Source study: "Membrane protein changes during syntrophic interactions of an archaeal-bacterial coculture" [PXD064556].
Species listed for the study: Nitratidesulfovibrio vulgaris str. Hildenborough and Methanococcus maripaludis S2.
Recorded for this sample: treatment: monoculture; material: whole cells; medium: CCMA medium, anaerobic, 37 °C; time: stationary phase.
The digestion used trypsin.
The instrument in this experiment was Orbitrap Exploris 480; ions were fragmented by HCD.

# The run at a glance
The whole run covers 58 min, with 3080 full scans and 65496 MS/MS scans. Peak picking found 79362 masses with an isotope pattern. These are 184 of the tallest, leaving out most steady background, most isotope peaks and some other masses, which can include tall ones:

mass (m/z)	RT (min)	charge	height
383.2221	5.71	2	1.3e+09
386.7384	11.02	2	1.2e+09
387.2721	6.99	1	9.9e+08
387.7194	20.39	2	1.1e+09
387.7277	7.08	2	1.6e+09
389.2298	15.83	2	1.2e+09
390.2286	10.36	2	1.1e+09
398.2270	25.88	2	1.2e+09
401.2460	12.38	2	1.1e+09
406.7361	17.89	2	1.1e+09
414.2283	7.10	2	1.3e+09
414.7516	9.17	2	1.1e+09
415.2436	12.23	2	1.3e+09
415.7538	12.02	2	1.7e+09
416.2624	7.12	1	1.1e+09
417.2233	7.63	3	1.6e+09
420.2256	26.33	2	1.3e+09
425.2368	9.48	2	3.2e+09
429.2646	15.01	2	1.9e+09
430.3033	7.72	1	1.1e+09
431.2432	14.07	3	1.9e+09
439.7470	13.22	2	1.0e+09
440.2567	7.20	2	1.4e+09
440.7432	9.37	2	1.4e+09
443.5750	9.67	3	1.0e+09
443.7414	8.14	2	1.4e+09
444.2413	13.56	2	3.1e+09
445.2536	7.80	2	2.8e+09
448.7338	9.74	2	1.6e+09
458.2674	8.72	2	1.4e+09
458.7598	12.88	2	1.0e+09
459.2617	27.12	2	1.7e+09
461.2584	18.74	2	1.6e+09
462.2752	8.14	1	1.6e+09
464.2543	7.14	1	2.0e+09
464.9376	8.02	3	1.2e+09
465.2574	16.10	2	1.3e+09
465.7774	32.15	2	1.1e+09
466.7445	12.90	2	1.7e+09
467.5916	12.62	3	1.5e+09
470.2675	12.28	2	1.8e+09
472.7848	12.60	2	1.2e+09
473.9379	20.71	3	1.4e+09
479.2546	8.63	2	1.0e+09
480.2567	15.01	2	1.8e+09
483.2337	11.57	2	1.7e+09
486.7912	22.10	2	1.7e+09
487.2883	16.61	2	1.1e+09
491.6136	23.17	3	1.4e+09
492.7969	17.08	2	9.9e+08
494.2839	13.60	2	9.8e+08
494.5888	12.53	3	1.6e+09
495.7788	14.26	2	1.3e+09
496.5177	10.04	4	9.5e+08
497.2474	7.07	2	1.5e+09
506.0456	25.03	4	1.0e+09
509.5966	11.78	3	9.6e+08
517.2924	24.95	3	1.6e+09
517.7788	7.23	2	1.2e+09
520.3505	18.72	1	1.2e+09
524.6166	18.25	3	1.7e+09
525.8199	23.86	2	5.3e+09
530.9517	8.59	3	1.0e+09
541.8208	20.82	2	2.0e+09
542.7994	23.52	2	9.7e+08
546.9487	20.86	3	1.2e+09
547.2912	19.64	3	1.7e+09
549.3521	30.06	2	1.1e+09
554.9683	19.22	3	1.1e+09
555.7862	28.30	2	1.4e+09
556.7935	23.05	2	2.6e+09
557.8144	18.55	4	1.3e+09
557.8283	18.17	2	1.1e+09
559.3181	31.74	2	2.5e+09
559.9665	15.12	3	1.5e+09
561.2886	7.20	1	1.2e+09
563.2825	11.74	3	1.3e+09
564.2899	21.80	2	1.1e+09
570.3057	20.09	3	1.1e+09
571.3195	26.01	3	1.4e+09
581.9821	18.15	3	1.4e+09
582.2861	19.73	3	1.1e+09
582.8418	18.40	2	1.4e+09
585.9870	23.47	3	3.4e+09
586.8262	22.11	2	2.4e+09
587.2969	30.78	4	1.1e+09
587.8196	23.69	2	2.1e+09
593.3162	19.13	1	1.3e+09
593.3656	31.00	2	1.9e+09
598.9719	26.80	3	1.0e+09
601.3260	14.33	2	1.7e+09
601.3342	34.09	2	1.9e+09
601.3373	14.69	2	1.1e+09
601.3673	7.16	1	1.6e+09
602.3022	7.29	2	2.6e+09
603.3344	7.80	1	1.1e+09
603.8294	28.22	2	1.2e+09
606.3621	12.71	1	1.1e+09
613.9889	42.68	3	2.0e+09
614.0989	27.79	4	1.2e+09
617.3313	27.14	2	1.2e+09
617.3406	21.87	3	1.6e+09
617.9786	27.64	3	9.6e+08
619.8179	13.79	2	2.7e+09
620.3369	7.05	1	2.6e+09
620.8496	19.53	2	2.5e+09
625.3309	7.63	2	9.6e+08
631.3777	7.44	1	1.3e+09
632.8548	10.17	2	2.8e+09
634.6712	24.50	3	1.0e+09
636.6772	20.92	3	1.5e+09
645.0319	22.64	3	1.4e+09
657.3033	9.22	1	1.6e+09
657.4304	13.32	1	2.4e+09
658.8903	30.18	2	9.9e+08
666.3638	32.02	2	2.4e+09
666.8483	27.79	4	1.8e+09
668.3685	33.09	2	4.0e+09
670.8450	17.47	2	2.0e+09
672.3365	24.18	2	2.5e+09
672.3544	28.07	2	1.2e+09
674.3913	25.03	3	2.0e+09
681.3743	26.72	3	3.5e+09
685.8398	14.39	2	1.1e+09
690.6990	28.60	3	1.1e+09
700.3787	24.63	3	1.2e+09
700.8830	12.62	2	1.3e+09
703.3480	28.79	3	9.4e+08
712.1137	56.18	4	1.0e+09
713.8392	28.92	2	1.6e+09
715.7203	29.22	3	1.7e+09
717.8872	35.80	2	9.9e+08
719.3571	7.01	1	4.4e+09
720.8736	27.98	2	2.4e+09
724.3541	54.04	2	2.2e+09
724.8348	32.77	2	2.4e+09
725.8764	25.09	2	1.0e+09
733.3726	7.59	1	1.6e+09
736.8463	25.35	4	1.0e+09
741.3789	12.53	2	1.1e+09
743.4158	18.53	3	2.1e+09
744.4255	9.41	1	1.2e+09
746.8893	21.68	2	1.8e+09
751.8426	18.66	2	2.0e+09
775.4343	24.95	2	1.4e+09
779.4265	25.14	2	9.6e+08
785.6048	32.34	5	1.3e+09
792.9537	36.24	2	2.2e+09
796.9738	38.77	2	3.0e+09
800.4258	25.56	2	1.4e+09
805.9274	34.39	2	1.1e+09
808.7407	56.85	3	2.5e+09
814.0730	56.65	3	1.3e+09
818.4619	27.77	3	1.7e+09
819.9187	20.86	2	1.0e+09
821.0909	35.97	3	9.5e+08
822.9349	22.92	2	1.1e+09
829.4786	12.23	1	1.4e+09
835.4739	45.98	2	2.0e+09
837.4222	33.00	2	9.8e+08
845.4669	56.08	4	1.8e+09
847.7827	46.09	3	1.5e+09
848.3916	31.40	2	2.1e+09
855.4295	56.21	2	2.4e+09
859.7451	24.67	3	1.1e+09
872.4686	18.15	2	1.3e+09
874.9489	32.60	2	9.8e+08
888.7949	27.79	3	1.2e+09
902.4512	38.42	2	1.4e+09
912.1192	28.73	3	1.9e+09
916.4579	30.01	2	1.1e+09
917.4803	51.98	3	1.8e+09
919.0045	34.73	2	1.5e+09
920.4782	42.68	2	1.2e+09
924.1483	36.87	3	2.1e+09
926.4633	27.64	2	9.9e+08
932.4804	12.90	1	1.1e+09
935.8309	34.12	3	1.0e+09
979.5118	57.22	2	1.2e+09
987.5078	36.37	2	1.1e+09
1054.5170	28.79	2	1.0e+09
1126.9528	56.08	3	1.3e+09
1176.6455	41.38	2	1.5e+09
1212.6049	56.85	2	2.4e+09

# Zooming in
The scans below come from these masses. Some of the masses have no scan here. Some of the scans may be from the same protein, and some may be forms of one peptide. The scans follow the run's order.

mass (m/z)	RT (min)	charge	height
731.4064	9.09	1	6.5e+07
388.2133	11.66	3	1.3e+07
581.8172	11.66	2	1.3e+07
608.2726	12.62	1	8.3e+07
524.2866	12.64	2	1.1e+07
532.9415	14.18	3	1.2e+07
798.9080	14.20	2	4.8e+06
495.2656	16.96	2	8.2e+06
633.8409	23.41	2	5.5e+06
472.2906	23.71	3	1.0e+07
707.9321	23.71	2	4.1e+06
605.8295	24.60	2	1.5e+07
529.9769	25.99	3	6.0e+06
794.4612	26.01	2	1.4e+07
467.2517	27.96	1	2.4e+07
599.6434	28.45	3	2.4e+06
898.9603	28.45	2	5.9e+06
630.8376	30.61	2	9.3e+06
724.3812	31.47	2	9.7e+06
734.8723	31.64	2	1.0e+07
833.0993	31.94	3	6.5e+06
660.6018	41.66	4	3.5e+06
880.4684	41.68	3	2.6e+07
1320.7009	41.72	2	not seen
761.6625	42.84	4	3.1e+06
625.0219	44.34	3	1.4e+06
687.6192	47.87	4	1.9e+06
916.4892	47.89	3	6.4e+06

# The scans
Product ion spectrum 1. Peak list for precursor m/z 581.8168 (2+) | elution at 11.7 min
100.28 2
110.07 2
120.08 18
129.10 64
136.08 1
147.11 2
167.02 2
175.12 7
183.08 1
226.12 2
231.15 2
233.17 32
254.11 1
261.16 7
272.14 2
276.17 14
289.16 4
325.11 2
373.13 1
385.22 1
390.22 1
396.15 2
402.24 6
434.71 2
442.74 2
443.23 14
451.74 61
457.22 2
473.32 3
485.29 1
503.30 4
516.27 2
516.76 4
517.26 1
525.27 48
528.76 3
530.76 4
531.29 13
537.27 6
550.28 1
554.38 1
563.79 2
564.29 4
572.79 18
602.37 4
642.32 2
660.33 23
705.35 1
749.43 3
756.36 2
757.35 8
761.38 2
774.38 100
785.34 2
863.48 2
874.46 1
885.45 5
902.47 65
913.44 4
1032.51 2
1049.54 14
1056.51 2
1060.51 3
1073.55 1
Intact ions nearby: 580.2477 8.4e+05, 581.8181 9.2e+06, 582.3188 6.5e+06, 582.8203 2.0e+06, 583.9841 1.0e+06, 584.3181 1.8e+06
Assignment: IFKNEEINR
Probability correct: 0.99
Peaks accounted for: F immonium 120.08; y(1) 175.12; a(2) 233.17; b(2) 261.16; y(2)-NH3 272.14; int FK 276.17; y(2) 289.16; int NEE 373.13; y(3)-NH3 385.22; int FKN 390.22; y(3) 402.24; y(7)-H2O++ 442.74; y(7)-NH3++ 443.23; y(7)++ 451.74; b(4)-H2O 485.29; b(4) 503.30; y(8)-H2O++ 516.27; y(8)-NH3++ 516.76; y(8)++ 525.27; y(4) 531.29; y(5)-H2O 642.32; y(5) 660.33; y(6)-H2O 756.36; y(6)-NH3 757.35; b(6) 761.38; y(6) 774.38; y(7)-NH3 885.45; y(7) 902.47; y(8)-NH3 1032.51; y(8) 1049.54

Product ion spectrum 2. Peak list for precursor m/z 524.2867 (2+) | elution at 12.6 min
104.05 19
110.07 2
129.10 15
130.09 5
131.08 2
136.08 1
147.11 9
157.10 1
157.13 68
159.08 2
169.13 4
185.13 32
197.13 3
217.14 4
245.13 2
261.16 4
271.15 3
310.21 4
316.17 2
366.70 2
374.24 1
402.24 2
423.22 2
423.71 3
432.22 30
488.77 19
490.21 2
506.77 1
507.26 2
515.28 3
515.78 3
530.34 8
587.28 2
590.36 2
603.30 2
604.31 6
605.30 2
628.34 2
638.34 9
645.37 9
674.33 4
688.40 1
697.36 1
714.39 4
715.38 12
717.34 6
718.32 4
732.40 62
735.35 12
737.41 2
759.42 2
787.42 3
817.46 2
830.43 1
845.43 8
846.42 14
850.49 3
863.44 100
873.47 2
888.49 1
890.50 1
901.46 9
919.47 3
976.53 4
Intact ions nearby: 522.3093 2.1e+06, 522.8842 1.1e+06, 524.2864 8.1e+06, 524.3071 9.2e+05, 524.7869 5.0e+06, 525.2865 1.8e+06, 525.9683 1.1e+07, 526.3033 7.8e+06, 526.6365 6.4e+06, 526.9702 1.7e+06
Assignment: ALMSDRLNK
Probability correct: 0.99
Peaks accounted for: M immonium 104.05; y(1)-H2O 129.10; y(1)-NH3 130.09; y(1) 147.11; a(2) 157.13; b(2) 185.13; int LM-CO 217.14; int LM 245.13; y(2) 261.16; b(3) 316.17; y(6)++ 366.70; y(3) 374.24; y(7)-H2O++ 423.22; y(7)-NH3++ 423.71; y(7)++ 432.22; y(8)++ 488.77; int MSDR 490.21; p-H2O++ 515.28; p-NH3++ 515.78; y(4) 530.34; y(5)-NH3 628.34; y(5) 645.37; b(6) 674.33; y(6)-H2O 714.39; y(6)-NH3 715.38; y(6) 732.40; a(7) 759.42; b(7) 787.42; y(7)-H2O 845.43; y(7)-NH3 846.42; y(7) 863.44; a(8) 873.47; b(8) 901.46; y(8) 976.53

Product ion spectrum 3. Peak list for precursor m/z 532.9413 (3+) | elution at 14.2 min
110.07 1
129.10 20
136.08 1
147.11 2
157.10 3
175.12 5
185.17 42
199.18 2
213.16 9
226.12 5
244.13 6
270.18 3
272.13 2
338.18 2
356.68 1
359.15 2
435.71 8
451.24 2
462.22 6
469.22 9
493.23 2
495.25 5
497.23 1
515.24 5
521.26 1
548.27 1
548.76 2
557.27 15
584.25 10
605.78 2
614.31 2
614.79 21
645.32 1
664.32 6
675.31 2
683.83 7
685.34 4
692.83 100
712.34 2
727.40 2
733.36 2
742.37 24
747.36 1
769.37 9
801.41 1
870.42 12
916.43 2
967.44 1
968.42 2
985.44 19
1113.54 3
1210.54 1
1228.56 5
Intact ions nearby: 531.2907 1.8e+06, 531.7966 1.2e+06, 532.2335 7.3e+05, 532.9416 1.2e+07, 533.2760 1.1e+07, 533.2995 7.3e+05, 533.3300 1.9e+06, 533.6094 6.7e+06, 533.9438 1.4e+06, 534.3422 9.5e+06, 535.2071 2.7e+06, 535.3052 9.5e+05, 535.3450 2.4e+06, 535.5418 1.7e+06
Assignment: LVGVDKDTGKDMYR
Probability correct: 0.99
Peaks accounted for: int VG-CO 129.10; Y immonium 136.08; int VG 157.10; y(1) 175.12; a(2) 185.17; b(2) 213.16; int DK 244.13; b(3) 270.18; int GVD 272.13; y(2) 338.18; y(5)++ 356.68; int DKD 359.15; y(7)++ 435.71; y(12)+++ 462.22; y(3) 469.22; y(8)++ 493.23; y(13)+++ 495.25; y(9)-H2O++ 548.27; y(9)-NH3++ 548.76; y(9)++ 557.27; y(4) 584.25; y(10)-H2O++ 605.78; y(10)++ 614.79; y(11)++ 664.32; y(12)-H2O++ 683.83; y(12)++ 692.83; b(7) 727.40; y(13)-H2O++ 733.36; y(13)++ 742.37; y(6) 769.37; y(7) 870.42; y(8)-H2O 967.44; y(8)-NH3 968.42; y(8) 985.44; y(9) 1113.54; y(10) 1228.56

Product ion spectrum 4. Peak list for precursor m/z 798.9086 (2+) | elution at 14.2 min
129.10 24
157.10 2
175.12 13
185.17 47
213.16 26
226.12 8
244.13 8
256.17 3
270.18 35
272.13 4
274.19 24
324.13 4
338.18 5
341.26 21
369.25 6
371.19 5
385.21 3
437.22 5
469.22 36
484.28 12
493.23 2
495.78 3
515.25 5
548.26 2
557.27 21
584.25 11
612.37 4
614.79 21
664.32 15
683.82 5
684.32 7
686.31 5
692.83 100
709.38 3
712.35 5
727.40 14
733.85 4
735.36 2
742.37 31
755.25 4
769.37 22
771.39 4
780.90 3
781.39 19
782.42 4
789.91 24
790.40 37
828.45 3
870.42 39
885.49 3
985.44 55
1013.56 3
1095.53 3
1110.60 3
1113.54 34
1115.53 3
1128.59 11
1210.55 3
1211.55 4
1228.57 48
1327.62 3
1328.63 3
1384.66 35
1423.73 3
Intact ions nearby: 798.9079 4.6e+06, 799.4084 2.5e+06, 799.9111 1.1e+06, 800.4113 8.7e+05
The same neutral mass as scan 3, at another charge and at about the same time. The peaks in common include scan 3's y(8)++, y(9), y(9)++, y(10), y(10)++, y(11)++, y(12)++ and y(13)++.
Assignment: LVGVDKDTGKDMYR
Probability correct: 0.99
Peaks accounted for: int VG-CO 129.10; int VG 157.10; y(1) 175.12; a(2) 185.17; b(2) 213.16; int DK 244.13; int VGV 256.17; b(3) 270.18; int GVD 272.13; y(2) 338.18; a(4) 341.26; b(4) 369.25; int VGVD 371.19; y(3) 469.22; b(5) 484.28; y(8)++ 493.23; y(9)-H2O++ 548.26; y(9)++ 557.27; y(4) 584.25; b(6) 612.37; y(10)++ 614.79; y(11)++ 664.32; y(12)-H2O++ 683.82; y(12)-NH3++ 684.32; y(12)++ 692.83; b(7)-H2O 709.38; y(5) 712.35; b(7) 727.40; y(13)-NH3++ 733.85; y(13)++ 742.37; y(6) 769.37; p-H2O++ 789.91; p-NH3++ 790.40; b(8) 828.45; y(7) 870.42; y(8) 985.44; b(10) 1013.56; y(9)-H2O 1095.53; y(9) 1113.54; b(11) 1128.59; y(10)-H2O 1210.55; y(10)-NH3 1211.55; y(10) 1228.57; y(12) 1384.66

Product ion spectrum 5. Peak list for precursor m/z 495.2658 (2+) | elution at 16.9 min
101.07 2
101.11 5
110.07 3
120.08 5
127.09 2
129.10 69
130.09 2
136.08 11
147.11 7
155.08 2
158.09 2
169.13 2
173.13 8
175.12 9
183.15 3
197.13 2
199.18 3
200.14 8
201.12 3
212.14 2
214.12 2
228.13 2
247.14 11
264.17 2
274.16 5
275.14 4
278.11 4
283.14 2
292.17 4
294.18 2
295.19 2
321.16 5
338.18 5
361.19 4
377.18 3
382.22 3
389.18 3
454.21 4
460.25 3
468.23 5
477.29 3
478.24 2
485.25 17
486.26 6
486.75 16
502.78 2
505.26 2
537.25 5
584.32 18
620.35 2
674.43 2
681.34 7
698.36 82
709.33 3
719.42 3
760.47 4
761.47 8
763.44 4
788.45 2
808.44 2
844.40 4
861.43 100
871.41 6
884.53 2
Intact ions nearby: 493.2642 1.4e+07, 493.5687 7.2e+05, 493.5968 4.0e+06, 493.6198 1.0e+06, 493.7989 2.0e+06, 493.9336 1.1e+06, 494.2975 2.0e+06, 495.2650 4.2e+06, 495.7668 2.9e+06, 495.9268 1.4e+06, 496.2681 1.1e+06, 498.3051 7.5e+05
Assignment: KYNVFYR
Probability correct: 0.99
Peaks accounted for: a(1) 101.11; F immonium 120.08; Y immonium 136.08; y(1)-NH3 158.09; y(1) 175.12; int NV 214.12; int VF 247.14; a(2) 264.17; b(2)-H2O 274.16; b(2)-NH3 275.14; int YN 278.11; b(2) 292.17; y(2)-NH3 321.16; y(2) 338.18; int NVF 361.19; int YNV 377.18; b(3)-NH3 389.18; y(3)-NH3 468.23; y(3) 485.25; p-H2O++ 486.26; p-NH3++ 486.75; y(4) 584.32; y(5)-NH3 681.34; y(5) 698.36; y(6)-NH3 844.40; y(6) 861.43

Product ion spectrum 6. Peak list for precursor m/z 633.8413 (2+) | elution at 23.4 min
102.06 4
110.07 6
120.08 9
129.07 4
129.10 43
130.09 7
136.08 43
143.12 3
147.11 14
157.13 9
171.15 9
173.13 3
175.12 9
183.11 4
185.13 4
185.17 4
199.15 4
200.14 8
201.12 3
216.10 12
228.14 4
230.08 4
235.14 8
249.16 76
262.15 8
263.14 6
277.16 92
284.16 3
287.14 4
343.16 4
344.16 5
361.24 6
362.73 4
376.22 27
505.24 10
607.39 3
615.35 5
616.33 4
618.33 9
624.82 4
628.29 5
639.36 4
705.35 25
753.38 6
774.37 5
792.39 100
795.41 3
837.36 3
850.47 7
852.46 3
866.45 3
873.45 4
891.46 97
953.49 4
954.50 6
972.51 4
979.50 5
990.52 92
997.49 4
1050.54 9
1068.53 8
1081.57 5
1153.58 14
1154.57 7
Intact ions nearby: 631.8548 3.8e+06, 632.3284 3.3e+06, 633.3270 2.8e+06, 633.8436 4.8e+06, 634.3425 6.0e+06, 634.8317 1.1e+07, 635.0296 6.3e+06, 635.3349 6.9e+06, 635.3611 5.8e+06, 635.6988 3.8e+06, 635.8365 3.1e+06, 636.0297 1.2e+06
Assignment: IYVVSSLNESR
Probability correct: 0.99
Peaks accounted for: E immonium 102.06; Y immonium 136.08; int VV-CO 171.15; int SL-CO 173.13; y(1) 175.12; int SL-H2O 183.11; int VV 199.15; int LN-CO 200.14; int SL 201.12; int LN 228.14; int YV-CO 235.14; a(2) 249.16; y(2) 262.15; int YV 263.14; b(2) 277.16; b(3) 376.22; y(4) 505.24; y(5) 618.33; y(6) 705.35; y(7)-H2O 774.37; y(7) 792.39; y(8)-H2O 873.45; y(8) 891.46; y(9)-H2O 972.51; y(9) 990.52; y(10) 1153.58
Probably mixed in: TNAENEFVTIK (2+, m/z 633.33): y(1) 147.11; b(2) 216.10; b(3) 287.14; y(3) 361.24; y(5) 607.39; y(7) 850.47; y(9) 1050.54

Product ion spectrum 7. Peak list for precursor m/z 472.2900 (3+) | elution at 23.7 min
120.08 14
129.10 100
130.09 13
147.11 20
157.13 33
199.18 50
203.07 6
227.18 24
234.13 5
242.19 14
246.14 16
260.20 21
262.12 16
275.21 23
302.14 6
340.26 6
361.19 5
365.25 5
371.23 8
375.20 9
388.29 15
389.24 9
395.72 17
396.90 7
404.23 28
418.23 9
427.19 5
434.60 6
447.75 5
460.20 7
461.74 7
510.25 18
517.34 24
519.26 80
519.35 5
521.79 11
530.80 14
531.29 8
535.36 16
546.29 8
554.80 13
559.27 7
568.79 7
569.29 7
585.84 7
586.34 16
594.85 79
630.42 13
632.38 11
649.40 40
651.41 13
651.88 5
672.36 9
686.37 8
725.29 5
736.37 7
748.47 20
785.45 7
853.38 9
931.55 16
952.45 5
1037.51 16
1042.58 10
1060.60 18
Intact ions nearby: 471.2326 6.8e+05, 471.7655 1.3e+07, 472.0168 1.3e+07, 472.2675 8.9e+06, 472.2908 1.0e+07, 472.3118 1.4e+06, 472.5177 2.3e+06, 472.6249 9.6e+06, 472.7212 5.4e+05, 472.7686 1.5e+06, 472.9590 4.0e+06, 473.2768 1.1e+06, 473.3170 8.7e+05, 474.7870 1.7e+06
Assignment: LIKESDVIKELK
Probability correct: 0.99
Peaks accounted for: y(1)-H2O 129.10; y(1)-NH3 130.09; y(1) 147.11; a(2) 199.18; b(2) 227.18; y(2)-H2O 242.19; y(2) 260.20; int SDV 302.14; y(6)++ 365.25; y(3)-H2O 371.23; y(3) 389.24; y(10)+++ 396.90; y(11)+++ 434.60; int KESD 460.20; y(4) 517.34; y(9)-H2O++ 521.79; y(9)++ 530.80; y(10)-H2O++ 585.84; y(10)-NH3++ 586.34; y(10)++ 594.85; y(5) 630.42; b(6) 686.37; b(7) 785.45; y(8) 931.55; y(9)-H2O 1042.58; y(9) 1060.60

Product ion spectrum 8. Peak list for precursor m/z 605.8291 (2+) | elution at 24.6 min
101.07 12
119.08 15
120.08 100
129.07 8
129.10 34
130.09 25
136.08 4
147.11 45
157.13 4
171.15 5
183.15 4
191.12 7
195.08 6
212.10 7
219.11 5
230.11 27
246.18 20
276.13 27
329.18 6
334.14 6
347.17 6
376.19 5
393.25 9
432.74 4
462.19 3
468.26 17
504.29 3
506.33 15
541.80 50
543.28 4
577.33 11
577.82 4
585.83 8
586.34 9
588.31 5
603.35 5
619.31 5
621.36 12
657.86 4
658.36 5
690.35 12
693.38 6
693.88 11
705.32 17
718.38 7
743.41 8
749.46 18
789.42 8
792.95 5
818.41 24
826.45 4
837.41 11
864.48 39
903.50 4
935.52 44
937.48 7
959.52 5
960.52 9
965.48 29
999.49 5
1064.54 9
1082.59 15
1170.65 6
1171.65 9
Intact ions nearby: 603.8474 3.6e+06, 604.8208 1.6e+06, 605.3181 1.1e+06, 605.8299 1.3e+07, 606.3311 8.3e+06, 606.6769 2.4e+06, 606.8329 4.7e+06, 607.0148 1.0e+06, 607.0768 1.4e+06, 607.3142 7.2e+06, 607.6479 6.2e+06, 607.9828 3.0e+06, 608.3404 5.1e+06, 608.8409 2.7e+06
Assignment: GAFADKDLFVK
Probability correct: 0.99
Peaks accounted for: a(2) 101.07; F immonium 120.08; b(2) 129.07; y(1)-H2O 129.10; y(1)-NH3 130.09; y(1) 147.11; int AF-CO 191.12; int AF 219.11; y(2) 246.18; b(3) 276.13; int FAD 334.14; b(4) 347.17; int DLF 376.19; y(3) 393.25; y(7)++ 432.74; b(5) 462.19; y(8)++ 468.26; int KDLF 504.29; y(4) 506.33; y(9)++ 541.80; y(5)-H2O 603.35; y(5) 621.36; b(7) 705.32; y(6) 749.46; b(8) 818.41; y(7) 864.48; y(8) 935.52; a(9) 937.48; b(9) 965.48; b(10) 1064.54; y(9) 1082.59

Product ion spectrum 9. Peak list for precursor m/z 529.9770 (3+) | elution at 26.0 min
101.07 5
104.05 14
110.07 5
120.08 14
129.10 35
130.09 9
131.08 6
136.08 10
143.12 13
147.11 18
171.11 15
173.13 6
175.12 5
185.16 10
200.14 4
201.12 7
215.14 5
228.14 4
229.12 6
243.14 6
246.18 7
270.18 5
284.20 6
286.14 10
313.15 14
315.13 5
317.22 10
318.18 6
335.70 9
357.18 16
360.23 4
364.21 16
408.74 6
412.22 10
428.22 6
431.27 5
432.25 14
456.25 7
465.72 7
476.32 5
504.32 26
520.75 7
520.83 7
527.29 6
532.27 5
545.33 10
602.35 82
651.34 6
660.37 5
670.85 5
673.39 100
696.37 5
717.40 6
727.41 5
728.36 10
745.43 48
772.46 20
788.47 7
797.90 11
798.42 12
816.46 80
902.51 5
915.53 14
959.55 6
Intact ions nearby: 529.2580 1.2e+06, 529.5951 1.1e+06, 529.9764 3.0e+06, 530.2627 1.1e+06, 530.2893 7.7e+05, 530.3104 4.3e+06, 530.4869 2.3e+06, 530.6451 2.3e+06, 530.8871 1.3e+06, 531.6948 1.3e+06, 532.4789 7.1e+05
Assignment: KIYVPSGAVAGIDAVK
Probability correct: 0.99
Peaks accounted for: y(1)-H2O 129.10; y(1)-NH3 130.09; Y immonium 136.08; int AV-CO 143.12; y(1) 147.11; int AV 171.11; int ID-CO 201.12; int GAV 228.14; int ID 229.12; y(2) 246.18; int GID 286.14; int PSGA 313.15; y(3) 317.22; b(6)-H2O++ 335.70; int AGID 357.18; b(7)-H2O++ 364.21; b(8)++ 408.74; int PSGAV 412.22; y(4) 432.25; a(4) 476.32; b(4) 504.32; y(5) 545.33; y(6) 602.35; y(7) 673.39; b(7)-H2O 727.41; b(7) 745.43; y(8) 772.46; a(8) 788.47; b(8) 816.46; b(9) 915.53

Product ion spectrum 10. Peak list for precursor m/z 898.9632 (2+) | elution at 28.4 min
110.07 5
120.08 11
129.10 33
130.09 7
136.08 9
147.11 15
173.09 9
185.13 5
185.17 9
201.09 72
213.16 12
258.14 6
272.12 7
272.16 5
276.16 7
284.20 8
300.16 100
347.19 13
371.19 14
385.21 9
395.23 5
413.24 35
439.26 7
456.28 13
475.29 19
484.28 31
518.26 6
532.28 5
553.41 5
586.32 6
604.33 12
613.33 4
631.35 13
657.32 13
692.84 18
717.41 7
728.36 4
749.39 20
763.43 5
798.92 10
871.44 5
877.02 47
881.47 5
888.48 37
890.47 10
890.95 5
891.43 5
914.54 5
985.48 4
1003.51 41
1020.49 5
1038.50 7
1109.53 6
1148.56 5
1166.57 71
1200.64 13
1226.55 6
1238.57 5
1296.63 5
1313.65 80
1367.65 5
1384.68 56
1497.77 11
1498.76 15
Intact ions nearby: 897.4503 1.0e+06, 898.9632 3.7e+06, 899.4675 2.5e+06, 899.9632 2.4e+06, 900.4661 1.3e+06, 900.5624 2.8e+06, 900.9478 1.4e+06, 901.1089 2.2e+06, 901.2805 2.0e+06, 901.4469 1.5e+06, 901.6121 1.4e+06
Assignment: AEVLAFYDGNLEKAEK
Probability correct: 0.99
Peaks accounted for: F immonium 120.08; y(1)-H2O 129.10; y(1)-NH3 130.09; Y immonium 136.08; y(1) 147.11; a(2) 173.09; int LA 185.13; int VL-CO 185.17; b(2) 201.09; int VL 213.16; y(2)-H2O 258.14; a(3) 272.16; y(2) 276.16; int VLA 284.20; b(3) 300.16; y(3) 347.19; b(4)-H2O 395.23; b(4) 413.24; a(5) 456.28; y(4) 475.29; b(5) 484.28; y(5)-H2O 586.32; y(5) 604.33; b(6)-H2O 613.33; b(6) 631.35; y(11)++ 657.32; y(12)++ 692.84; y(6) 717.41; y(13)++ 749.39; y(14)++ 798.92; y(8) 888.48; b(8)-H2O 891.43; y(9) 1003.51; y(10)-H2O 1148.56; y(10) 1166.57; y(11) 1313.65; y(12)-NH3 1367.65; y(12) 1384.68; y(13) 1497.77; y(13) 13C 1498.76

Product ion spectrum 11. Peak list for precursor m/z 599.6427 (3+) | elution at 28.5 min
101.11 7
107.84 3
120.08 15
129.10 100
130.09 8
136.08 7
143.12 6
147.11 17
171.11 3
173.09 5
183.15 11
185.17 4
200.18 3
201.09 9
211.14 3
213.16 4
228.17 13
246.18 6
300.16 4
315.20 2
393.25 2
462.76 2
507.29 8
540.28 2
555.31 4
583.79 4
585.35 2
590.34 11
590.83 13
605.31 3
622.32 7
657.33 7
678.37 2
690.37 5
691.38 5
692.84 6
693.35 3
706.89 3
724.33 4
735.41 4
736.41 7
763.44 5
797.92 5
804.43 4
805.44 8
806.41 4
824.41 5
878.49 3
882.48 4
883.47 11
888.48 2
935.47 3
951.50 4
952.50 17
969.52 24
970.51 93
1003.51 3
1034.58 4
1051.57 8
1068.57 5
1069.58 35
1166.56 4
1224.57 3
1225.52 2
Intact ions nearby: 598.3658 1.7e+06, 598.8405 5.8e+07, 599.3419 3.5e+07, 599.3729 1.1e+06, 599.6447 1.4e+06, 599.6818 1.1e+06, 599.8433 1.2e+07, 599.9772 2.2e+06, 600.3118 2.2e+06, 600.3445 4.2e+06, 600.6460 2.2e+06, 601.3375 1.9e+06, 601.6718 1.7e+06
Same neutral mass as scan 10, in a different charge state and at about the same time. Recurring here: that scan's b(2), b(3), y(1), y(8), y(9), y(10), y(11)++ and y(12)++.
Assignment: AEVLAFYDGNLEKAEK
Probability correct: 0.99
Peaks accounted for: K immonium 101.11; F immonium 120.08; y(1)-H2O 129.10; y(1)-NH3 130.09; Y immonium 136.08; y(1) 147.11; a(2) 173.09; b(2) 201.09; b(3) 300.16; y(10)++ 583.79; y(11)++ 657.33; y(12)++ 692.84; y(8) 888.48; y(9) 1003.51; y(10) 1166.56
Probably mixed in: KVSFIDNFVK (2+, m/z 598.84): b(2) 228.17; y(2) 246.18; b(3) 315.20; y(3) 393.25; y(4) 507.29; y(5) 622.32; y(6) 735.41; b(7) 804.43; y(7) 882.48; y(9) 1068.57

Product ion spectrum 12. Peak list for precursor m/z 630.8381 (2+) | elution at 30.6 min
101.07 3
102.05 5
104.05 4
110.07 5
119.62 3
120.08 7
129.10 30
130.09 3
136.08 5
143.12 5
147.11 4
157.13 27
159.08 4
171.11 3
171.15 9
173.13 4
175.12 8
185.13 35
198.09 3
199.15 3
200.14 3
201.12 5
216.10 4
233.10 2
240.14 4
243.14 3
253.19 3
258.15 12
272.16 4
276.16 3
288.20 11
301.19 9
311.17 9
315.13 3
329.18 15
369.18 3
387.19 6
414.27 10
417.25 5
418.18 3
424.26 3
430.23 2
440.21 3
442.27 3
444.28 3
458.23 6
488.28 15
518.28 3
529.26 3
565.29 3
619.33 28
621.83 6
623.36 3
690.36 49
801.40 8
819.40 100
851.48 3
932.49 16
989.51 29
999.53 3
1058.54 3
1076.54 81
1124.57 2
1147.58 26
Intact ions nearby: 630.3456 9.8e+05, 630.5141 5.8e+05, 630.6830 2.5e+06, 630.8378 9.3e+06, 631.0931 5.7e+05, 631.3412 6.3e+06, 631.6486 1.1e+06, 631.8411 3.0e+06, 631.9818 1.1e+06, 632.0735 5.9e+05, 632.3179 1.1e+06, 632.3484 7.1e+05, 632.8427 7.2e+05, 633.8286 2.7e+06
Assignment: IASGIEAMAELR
Probability correct: 0.99
Peaks accounted for: E immonium 102.05; M immonium 104.05; int GI-CO 143.12; a(2) 157.13; int AS 159.08; int GI 171.11; y(1) 175.12; b(2) 185.13; int ASG-H2O 198.09; int ASG 216.10; int SGI-H2O 240.14; int IE 243.14; int SGI 258.15; b(3) 272.16; y(2) 288.20; a(4) 301.19; b(4)-H2O 311.17; b(4) 329.18; int SGIE 387.19; a(5) 414.27; y(3) 417.25; b(5)-H2O 424.26; b(5) 442.27; y(4) 488.28; y(11)-H2O++ 565.29; y(5) 619.33; p-H2O++ 621.83; y(6) 690.36; y(7)-H2O 801.40; y(7) 819.40; y(8) 932.49; y(9) 989.51; y(10)-H2O 1058.54; y(10) 1076.54; y(11) 1147.58

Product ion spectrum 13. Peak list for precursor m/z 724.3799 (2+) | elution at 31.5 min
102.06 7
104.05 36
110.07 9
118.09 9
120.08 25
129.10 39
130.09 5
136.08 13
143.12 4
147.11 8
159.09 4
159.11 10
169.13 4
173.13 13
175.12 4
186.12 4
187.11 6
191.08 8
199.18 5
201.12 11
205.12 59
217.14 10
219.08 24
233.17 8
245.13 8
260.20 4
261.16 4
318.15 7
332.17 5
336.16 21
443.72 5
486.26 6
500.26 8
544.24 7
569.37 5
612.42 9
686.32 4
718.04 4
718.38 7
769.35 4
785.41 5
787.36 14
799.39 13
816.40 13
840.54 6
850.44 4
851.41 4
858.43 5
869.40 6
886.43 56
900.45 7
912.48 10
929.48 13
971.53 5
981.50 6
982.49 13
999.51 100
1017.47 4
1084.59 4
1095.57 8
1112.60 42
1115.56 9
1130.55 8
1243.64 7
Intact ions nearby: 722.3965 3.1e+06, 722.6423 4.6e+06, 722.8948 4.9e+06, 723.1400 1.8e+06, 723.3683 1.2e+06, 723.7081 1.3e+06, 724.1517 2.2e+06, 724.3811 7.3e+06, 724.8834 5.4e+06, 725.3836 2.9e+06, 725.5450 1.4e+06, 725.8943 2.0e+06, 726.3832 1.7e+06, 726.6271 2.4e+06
Assignment: SLNNDKDVIIMSV
Probability correct: 0.99
Peaks accounted for: M immonium 104.05; y(1) 118.09; a(2) 173.13; y(2)-H2O 187.11; int MS-CO 191.08; b(2) 201.12; y(2) 205.12; int IM-CO 217.14; int MS 219.08; int IM 245.13; y(3)-H2O 318.15; int IMS 332.17; y(3) 336.16; b(8)++ 443.72; b(9)++ 500.26; b(5) 544.24; b(7)-H2O 769.35; b(7) 787.36; a(8) 858.43; b(8)-NH3 869.40; b(8) 886.43; b(9)-H2O 981.50; b(9)-NH3 982.49; b(9) 999.51; b(10)-NH3 1095.57; b(10) 1112.60; b(11) 1243.64

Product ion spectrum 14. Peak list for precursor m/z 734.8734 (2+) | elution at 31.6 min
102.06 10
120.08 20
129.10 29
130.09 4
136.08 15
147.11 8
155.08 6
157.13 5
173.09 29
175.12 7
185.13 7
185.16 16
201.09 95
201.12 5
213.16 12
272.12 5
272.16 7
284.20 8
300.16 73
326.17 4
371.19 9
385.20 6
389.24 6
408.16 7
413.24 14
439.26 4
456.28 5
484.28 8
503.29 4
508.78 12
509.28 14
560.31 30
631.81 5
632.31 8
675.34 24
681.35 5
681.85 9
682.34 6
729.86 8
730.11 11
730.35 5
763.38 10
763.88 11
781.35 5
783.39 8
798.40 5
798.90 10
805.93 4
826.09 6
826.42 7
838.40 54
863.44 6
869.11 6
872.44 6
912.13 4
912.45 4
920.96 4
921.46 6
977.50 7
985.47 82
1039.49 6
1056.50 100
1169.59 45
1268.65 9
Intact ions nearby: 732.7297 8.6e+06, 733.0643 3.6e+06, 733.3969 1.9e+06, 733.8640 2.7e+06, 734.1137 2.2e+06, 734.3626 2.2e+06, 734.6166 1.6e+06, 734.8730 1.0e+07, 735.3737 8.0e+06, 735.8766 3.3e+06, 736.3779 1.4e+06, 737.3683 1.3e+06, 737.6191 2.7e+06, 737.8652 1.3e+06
Against scan 11, this peptide measures about 328.17 Da lighter. Shared peaks include that scan's b(2), b(3) and y(1). Shifted by that mass: scan 11's y(8) to 560.31 (y(5) here), y(9) to 675.34 (y(6) here), y(10) to 838.40 (y(7) here).
Assignment: AEVLAFYDGNLEK
Probability correct: 0.99
Peaks accounted for: E immonium 102.06; F immonium 120.08; y(1)-H2O 129.10; y(1)-NH3 130.09; Y immonium 136.08; y(1) 147.11; int LA-CO 157.13; a(2) 173.09; int LA 185.13; int VL-CO 185.16; b(2) 201.09; int VL 213.16; a(3) 272.16; int VLA 284.20; b(3) 300.16; y(3) 389.24; b(4) 413.24; a(5) 456.28; b(5) 484.28; y(4) 503.29; y(5) 560.31; y(6) 675.34; y(7) 838.40; y(8) 985.47; y(9) 1056.50; y(10) 1169.59; y(11) 1268.65

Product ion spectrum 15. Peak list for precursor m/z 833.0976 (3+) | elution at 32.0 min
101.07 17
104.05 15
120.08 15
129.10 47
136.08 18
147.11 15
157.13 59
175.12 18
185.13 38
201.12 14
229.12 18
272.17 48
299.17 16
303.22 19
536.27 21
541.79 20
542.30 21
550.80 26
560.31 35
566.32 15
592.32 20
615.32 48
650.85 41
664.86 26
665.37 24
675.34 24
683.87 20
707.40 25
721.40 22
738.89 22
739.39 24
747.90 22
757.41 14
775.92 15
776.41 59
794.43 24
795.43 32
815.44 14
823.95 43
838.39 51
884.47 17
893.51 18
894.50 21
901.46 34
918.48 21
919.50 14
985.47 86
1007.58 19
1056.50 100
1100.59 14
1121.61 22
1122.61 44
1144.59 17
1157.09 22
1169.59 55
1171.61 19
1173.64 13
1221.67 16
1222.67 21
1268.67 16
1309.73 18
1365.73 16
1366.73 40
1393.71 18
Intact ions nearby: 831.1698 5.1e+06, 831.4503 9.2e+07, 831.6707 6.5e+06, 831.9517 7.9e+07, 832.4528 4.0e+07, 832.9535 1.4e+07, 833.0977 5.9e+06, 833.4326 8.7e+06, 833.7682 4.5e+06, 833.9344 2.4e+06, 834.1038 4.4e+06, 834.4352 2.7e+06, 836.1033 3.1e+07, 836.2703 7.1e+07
Compared with scan 14, this peptide measures about 1028.54 Da heavier. Recurring here: scan 14's y(1), y(5), y(6), y(7), y(8), y(9), y(10) and y(11).
Assignment: ALMSDRLNKAEVLAFYDGNLEK
Probability correct: 0.99
Peaks accounted for: M immonium 104.05; F immonium 120.08; y(1)-H2O 129.10; Y immonium 136.08; y(1) 147.11; a(2) 157.13; b(2) 185.13; int EV-CO 201.12; int EV 229.12; b(10)-H2O++ 541.79; y(5)-H2O 542.30; b(10)++ 550.80; y(5) 560.31; b(11)++ 615.32; b(12)++ 664.86; y(6) 675.34; b(13)++ 721.40; y(7) 838.39; b(8) 901.46; y(8) 985.47; y(9) 1056.50; b(10) 1100.59; y(20)++ 1157.09; y(10) 1169.59; y(11) 1268.67

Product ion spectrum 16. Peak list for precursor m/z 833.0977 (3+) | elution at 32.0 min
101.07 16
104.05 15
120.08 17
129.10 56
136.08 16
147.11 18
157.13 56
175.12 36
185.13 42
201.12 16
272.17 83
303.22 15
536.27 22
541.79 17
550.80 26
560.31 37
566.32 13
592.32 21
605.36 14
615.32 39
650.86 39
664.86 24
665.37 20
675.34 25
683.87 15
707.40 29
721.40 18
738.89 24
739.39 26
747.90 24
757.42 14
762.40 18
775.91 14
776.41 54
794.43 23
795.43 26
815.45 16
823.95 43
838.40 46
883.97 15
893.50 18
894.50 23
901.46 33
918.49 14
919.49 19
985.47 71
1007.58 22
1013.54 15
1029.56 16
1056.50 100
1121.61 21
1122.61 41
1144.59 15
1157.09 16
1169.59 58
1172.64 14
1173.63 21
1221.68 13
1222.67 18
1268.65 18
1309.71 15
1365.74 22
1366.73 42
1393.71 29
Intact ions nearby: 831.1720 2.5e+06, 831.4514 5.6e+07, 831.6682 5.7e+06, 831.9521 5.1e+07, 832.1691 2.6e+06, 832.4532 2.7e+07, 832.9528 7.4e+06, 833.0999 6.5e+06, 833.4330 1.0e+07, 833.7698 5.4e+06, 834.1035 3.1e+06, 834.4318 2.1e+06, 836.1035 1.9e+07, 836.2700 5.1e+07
Same precursor as scan 15 and at about the same time. The peaks in common include that scan's y(5), y(6), y(7), y(8), y(9), y(10), y(11) and y(20)++.
Assignment: ALMSDRLNKAEVLAFYDGNLEK
Probability correct: 0.99
Peaks accounted for: M immonium 104.05; F immonium 120.08; y(1)-H2O 129.10; Y immonium 136.08; y(1) 147.11; a(2) 157.13; b(2) 185.13; b(10)-H2O++ 541.79; b(10)++ 550.80; y(5) 560.31; b(11)++ 615.32; b(12)++ 664.86; y(6) 675.34; b(13)++ 721.40; y(7) 838.40; b(8) 901.46; y(8) 985.47; b(9) 1029.56; y(9) 1056.50; y(20)++ 1157.09; y(10) 1169.59; y(11) 1268.65

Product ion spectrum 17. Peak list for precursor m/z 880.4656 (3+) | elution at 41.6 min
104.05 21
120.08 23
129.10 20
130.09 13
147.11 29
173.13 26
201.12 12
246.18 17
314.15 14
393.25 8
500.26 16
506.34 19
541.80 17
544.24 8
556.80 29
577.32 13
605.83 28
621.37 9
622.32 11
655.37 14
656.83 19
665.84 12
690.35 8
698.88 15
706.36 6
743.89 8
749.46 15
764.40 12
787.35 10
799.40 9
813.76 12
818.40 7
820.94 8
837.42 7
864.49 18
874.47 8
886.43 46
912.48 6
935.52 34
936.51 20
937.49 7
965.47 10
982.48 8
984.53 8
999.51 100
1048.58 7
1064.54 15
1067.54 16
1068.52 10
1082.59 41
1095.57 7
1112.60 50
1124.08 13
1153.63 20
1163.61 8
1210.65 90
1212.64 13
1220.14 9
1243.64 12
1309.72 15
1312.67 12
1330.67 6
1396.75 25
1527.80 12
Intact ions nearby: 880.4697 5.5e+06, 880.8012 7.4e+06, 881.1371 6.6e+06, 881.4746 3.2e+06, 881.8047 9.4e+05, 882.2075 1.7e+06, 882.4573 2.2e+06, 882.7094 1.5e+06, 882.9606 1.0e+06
Relative to scan 13, this peptide measures about 1191.63 Da heavier. Shared peaks include scan 13's b(2), b(5), b(7), b(8), b(9), b(9)++, b(10) and b(11). Shifted by that mass: scan 13's y(1) to 1309.72 (y(12) here), y(2) to 1396.75 (y(13) here), y(3) to 1527.80 (y(14) here).
Assignment: SLNNDKDVIIMSVGAFADKDLFVK
Probability correct: 0.99
Peaks accounted for: M immonium 104.05; F immonium 120.08; y(1)-H2O 129.10; y(1)-NH3 130.09; y(1) 147.11; a(2) 173.13; b(2) 201.12; y(2) 246.18; y(3) 393.25; b(9)++ 500.26; y(4) 506.34; y(9)++ 541.80; b(5) 544.24; b(10)++ 556.80; y(10)++ 577.32; y(11)++ 605.83; y(5) 621.37; b(11)++ 622.32; y(12)++ 655.37; b(12)-H2O++ 656.83; b(12)++ 665.84; y(13)++ 698.88; b(13)-H2O++ 706.36; b(14)++ 743.89; y(6) 749.46; y(14)++ 764.40; b(7) 787.35; y(22)+++ 813.76; y(15)++ 820.94; y(7) 864.49; p-H2O+++ 874.47; b(8) 886.43; y(8) 935.52; b(9)-NH3 982.48; y(18)++ 984.53; b(9) 999.51; y(19)++ 1048.58; b(20)++ 1067.54; y(9) 1082.59; b(10)-NH3 1095.57; b(10) 1112.60; b(21)++ 1124.08; y(10) 1153.63; y(11) 1210.65; y(22)++ 1220.14; b(11) 1243.64; y(12) 1309.72; b(12)-H2O 1312.67; b(12) 1330.67; y(13) 1396.75; y(14) 1527.80

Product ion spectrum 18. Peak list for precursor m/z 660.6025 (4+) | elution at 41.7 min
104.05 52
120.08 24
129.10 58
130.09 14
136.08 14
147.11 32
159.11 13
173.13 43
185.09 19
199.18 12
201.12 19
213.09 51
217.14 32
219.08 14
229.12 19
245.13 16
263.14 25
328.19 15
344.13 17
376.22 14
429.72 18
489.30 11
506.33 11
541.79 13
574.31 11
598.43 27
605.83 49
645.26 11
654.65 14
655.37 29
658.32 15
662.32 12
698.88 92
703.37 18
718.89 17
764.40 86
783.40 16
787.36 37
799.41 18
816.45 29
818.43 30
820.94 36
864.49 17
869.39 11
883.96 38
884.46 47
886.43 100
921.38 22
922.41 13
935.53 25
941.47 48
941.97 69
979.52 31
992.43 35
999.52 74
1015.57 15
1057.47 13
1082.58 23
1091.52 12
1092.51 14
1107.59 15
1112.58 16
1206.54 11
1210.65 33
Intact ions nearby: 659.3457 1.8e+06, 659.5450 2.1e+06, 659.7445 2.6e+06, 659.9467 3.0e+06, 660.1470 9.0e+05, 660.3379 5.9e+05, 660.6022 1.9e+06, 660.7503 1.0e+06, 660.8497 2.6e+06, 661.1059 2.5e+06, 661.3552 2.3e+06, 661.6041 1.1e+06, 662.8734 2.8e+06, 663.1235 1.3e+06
Same neutral mass as scan 17, at another charge and at about the same time. The peaks in common include that scan's y(9), y(9)++, y(11), y(11)++, y(12)++, y(13)++, y(14)++ and y(15)++.
Assignment: SLNNDKDVIIMSVGAFADKDLFVK
Probability correct: 0.99
Peaks accounted for: M immonium 104.05; F immonium 120.08; y(1)-H2O 129.10; y(1)-NH3 130.09; y(1) 147.11; a(2) 173.13; b(2) 201.12; int IM-CO 217.14; int MS 219.08; int DL 229.12; int IM 245.13; int DVI 328.19; y(3)-NH3 376.22; y(4)-NH3 489.30; y(4) 506.33; y(9)++ 541.79; y(11)++ 605.83; y(12)++ 655.37; y(13)++ 698.88; y(14)++ 764.40; b(7) 787.36; y(15)++ 820.94; y(7) 864.49; b(8)-NH3 869.39; b(8) 886.43; y(8) 935.53; b(9) 999.52; y(9) 1082.58; b(10) 1112.58; y(11) 1210.65

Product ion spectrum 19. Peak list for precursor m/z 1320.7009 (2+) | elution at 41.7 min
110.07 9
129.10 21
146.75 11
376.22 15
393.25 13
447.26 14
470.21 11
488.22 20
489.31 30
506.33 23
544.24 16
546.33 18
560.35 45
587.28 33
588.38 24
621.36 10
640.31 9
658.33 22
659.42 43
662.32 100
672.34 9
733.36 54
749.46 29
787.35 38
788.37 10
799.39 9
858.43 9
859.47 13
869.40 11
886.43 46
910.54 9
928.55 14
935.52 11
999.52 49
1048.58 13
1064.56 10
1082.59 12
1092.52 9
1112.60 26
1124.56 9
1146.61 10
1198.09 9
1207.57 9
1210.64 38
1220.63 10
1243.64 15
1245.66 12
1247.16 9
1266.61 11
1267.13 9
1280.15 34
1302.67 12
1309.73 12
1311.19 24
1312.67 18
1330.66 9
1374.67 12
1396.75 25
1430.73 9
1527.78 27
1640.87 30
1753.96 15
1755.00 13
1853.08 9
Assignment: SLNNDKDVIIMSVGAFADKDLFVK picked at isotope +1
Probability correct: 0.99
Peaks accounted for: y(1)-H2O 129.10; y(3)-NH3 376.22; y(3) 393.25; y(4)-NH3 489.31; y(4) 506.33; b(5) 544.24; y(5) 621.36; y(6) 749.46; b(7) 787.35; a(8) 858.43; b(8)-NH3 869.40; b(8) 886.43; y(8) 935.52; b(9) 999.52; y(19)++ 1048.58; y(9) 1082.59; b(10) 1112.60; y(11) 1210.64; b(11) 1243.64; a(12) 1302.67; y(12) 1309.73; p-H2O++ 1311.19; b(12)-H2O 1312.67; b(12) 1330.66; y(13) 1396.75; y(14) 1527.78; y(15) 1640.87; y(16) 1753.96

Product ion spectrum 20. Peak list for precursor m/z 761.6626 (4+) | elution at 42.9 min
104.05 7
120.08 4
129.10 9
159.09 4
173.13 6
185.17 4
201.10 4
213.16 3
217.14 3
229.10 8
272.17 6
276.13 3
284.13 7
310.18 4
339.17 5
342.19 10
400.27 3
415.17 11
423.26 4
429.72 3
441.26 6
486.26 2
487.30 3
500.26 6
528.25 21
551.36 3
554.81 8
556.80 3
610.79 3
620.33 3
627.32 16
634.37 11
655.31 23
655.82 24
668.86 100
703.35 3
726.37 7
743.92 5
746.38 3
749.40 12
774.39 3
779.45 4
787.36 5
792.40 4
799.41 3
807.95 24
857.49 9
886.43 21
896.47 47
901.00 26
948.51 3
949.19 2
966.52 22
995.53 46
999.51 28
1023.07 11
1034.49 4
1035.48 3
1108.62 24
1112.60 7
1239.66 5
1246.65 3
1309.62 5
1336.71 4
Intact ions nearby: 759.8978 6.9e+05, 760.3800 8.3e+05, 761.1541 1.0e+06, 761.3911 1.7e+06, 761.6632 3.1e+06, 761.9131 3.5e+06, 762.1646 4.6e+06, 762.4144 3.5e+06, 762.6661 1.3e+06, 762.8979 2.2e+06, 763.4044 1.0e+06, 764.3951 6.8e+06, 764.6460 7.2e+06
Relative to scan 18, this peptide measures about 404.24 Da heavier. Shared peaks include scan 18's b(7), b(8), b(9) and b(10). Moved by the same mass, divided by the ion's charge: that scan's y(1) to 551.36 (y(4) here), y(9)++ to 743.92 (y(12)++ here), y(11)++ to 807.95 (y(14)++ here), y(12)++ to 857.49 (y(15)++ here), y(13)++ to 901.00 (y(16)++ here).
Assignment: SLNNDKDVIIMSVGAFADKDLFVKLYK
Probability correct: 0.99
Peaks accounted for: M immonium 104.05; F immonium 120.08; y(1)-H2O 129.10; a(2) 173.13; int GAF 276.13; y(2) 310.18; y(3) 423.26; b(9)++ 500.26; y(4) 551.36; b(10)++ 556.80; b(6)-NH3 655.31; y(12)++ 743.92; y(13)++ 779.45; b(7) 787.36; y(14)++ 807.95; y(15)++ 857.49; b(8) 886.43; y(16)++ 901.00; y(25)+++ 948.51; y(17)++ 966.52; b(9) 999.51; y(18)++ 1023.07; b(10) 1112.60

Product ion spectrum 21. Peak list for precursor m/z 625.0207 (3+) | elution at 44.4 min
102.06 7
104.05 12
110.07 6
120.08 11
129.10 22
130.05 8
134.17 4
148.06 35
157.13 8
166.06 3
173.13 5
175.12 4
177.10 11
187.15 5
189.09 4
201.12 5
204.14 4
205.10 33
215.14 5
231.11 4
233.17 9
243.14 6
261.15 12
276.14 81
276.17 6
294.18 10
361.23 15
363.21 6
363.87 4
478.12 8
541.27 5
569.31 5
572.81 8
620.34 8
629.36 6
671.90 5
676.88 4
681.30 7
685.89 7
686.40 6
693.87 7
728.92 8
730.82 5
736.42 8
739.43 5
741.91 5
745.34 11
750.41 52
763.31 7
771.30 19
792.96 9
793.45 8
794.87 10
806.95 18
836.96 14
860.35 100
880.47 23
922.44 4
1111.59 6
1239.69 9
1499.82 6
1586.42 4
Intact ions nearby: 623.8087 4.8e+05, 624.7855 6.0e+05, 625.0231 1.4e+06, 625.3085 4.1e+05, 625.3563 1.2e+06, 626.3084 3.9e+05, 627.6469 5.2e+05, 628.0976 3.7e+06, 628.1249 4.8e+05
Assignment: IFKNEEINRILEIIE
Probability correct: 0.80
Competing matches: IFKNEEINRILEILE [0.20]
Peaks accounted for (first sequence): E immonium 102.06; F immonium 120.08; y(1)-H2O 130.05; y(1) 148.06; a(2) 233.17; y(2)-H2O 243.14; y(2) 261.15; b(9)++ 572.81; b(10)-H2O++ 620.34; b(10)++ 629.36; b(11)-H2O++ 676.88; b(11)++ 685.89; b(12)-NH3++ 741.91; b(12)++ 750.41; b(13)++ 806.95; y(14)++ 880.47; b(10)-H2O 1239.69; b(12) 1499.82

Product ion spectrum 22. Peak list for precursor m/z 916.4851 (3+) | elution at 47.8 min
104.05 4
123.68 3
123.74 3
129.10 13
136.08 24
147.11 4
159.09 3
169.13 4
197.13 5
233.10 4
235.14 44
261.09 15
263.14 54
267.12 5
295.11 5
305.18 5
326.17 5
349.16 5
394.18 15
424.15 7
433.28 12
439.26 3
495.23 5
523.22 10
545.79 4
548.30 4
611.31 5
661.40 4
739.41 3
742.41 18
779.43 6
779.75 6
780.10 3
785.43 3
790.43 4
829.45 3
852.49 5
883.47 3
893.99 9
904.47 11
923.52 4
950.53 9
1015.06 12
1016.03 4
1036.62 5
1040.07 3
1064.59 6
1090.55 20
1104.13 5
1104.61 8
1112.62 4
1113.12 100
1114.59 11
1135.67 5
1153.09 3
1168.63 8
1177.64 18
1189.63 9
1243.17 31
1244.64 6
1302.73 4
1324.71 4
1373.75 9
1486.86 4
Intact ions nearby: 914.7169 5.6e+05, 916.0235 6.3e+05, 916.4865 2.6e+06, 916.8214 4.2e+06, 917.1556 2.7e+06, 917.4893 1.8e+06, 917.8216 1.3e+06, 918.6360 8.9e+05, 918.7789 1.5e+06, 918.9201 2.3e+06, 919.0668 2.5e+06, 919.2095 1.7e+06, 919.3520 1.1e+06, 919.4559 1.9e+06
Assignment: VYMEPVELGDKIALVWNEIDKSAK
Probability correct: 0.99
Peaks accounted for: M immonium 104.05; y(1)-H2O 129.10; Y immonium 136.08; y(1) 147.11; W immonium 159.09; int PV-CO 169.13; int PV 197.13; int ME-CO 233.10; a(2) 235.14; int ME 261.09; b(2) 263.14; int YM-CO 267.12; int YM 295.11; y(3) 305.18; int EPV 326.17; b(3) 394.18; int YME 424.15; y(4) 433.28; int PVEL 439.26; a(4) 495.23; b(4) 523.22; y(9)++ 545.79; y(5) 548.30; int PVELGD 611.31; y(6) 661.40; y(21)+++ 785.43; y(7) 790.43; b(15)++ 829.45; y(16)++ 893.99; y(8) 904.47; y(17)++ 950.53; y(18)++ 1015.06; y(19)++ 1064.59; y(9) 1090.55; y(20)-H2O++ 1104.13; y(20)-NH3++ 1104.61; y(20)++ 1113.12; y(21)-H2O++ 1168.63; y(21)++ 1177.64; y(10) 1189.63; y(22)++ 1243.17; y(11) 1302.73; y(23)++ 1324.71; y(12) 1373.75

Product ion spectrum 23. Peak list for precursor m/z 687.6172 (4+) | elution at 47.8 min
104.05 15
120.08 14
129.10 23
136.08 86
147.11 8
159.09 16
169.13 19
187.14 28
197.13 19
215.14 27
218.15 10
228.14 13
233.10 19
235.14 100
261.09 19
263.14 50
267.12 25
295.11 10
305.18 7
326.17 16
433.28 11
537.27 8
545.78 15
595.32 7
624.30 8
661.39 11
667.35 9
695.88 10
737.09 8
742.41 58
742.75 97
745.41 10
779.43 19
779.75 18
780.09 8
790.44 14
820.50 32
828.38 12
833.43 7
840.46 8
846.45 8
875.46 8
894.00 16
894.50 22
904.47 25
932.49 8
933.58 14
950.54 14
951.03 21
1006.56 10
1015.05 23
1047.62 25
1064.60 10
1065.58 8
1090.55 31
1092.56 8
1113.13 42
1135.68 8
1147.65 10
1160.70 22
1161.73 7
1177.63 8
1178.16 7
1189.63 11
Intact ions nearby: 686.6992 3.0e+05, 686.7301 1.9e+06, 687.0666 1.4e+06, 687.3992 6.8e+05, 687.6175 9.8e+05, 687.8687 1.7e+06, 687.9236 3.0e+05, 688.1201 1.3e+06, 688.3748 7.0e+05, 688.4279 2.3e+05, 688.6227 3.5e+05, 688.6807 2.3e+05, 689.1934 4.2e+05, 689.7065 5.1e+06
Same neutral mass as scan 22, at another charge and at about the same time. Recurring here: scan 22's y(9)++, y(10), y(16)++, y(17)++, y(18)++, y(19)++, y(20)++ and y(21)++.
Assignment: VYMEPVELGDKIALVWNEIDKSAK
Probability correct: 0.99
Peaks accounted for: M immonium 104.05; y(1)-H2O 129.10; Y immonium 136.08; y(1) 147.11; W immonium 159.09; int PV-CO 169.13; int PV 197.13; y(2) 218.15; int ME-CO 233.10; a(2) 235.14; int ME 261.09; b(2) 263.14; int YM-CO 267.12; int YM 295.11; y(3) 305.18; int EPV 326.17; y(4) 433.28; y(9)-NH3++ 537.27; y(9)++ 545.78; y(10)++ 595.32; y(6) 661.39; y(20)+++ 742.41; y(20)+++ 13C 742.75; y(7) 790.44; y(16)++ 894.00; y(16)++ 13C 894.50; y(8) 904.47; y(17)++ 950.54; y(18)++ 1015.05; y(19)++ 1064.60; y(9) 1090.55; y(20)++ 1113.13; y(21)++ 1177.63; y(10) 1189.63
Probably mixed in: TLLNIYNLLVAK (2+, m/z 687.92): b(2) 215.14; y(7) 820.50; y(8) 933.58; y(9) 1047.62; y(10) 1160.70

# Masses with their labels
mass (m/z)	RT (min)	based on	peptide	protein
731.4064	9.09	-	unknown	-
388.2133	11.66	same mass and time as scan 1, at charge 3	IFKNEEINR	Conserved hypothetical archaeal protein (Q6M0H4)
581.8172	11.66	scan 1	IFKNEEINR	Conserved hypothetical archaeal protein (Q6M0H4)
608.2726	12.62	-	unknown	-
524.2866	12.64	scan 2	ALMSDRLNK	nadX
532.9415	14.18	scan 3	LVGVDKDTGKDMYR	Conserved hypothetical archaeal protein (Q6M0H4)
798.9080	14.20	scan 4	LVGVDKDTGKDMYR	Conserved hypothetical archaeal protein (Q6M0H4)
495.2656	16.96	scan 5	KYNVFYR	Uncharacterized protein (Q6LZZ4)
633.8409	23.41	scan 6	IYVVSSLNESR	Conserved hypothetical archaeal protein (Q6M0H4)
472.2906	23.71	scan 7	LIKESDVIKELK	Uncharacterized protein (Q6LZZ4)
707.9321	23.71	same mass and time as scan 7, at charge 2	LIKESDVIKELK	Uncharacterized protein (Q6LZZ4)
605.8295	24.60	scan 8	GAFADKDLFVK	nadX
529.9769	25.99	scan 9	KIYVPSGAVAGIDAVK	nadX
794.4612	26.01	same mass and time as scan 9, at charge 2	KIYVPSGAVAGIDAVK	nadX
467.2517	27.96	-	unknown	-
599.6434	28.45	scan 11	AEVLAFYDGNLEKAEK	nadX
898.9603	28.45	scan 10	AEVLAFYDGNLEKAEK	nadX
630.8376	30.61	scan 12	IASGIEAMAELR	Uncharacterized protein (Q6LZZ4)
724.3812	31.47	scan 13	SLNNDKDVIIMSV	nadX
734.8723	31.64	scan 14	AEVLAFYDGNLEK	nadX
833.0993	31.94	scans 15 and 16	ALMSDRLNKAEVLAFYDGNLEK	nadX
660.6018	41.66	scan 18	SLNNDKDVIIMSVGAFADKDLFVK	nadX
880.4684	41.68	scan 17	SLNNDKDVIIMSVGAFADKDLFVK	nadX
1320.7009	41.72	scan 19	SLNNDKDVIIMSVGAFADKDLFVK picked at isotope +1	nadX
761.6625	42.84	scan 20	SLNNDKDVIIMSVGAFADKDLFVKLYK	nadX
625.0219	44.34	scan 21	IFKNEEINRILEIIE (I or L uncertain)	Conserved hypothetical archaeal protein (Q6M0H4)
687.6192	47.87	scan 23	VYMEPVELGDKIALVWNEIDKSAK	Conserved hypothetical archaeal protein (Q6M0H4)
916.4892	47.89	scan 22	VYMEPVELGDKIALVWNEIDKSAK	Conserved hypothetical archaeal protein (Q6M0H4)

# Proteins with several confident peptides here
- Scans 1, 3, 4, 6, 21, 22 and 23: 5 peptides of Conserved hypothetical archaeal protein (MMP0296, Q6M0H4). These scans cover residues 230-243, 265-299 and 348-362 of its 362 residues.
- Scans 2, 8, 9, 10, 11, 13, 14, 15, 16, 17, 18, 19 and 20: 9 peptides of L-aspartate dehydrogenase (nadX, Q6LZ92). These scans cover residues 19-43, 83-109 and 117-132 of its 267 residues.
- Scans 5, 7 and 12: 3 peptides of Uncharacterized protein (MMP0479, Q6LZZ4). These scans cover residues 30-41, 103-114 and 124-130 of its 136 residues.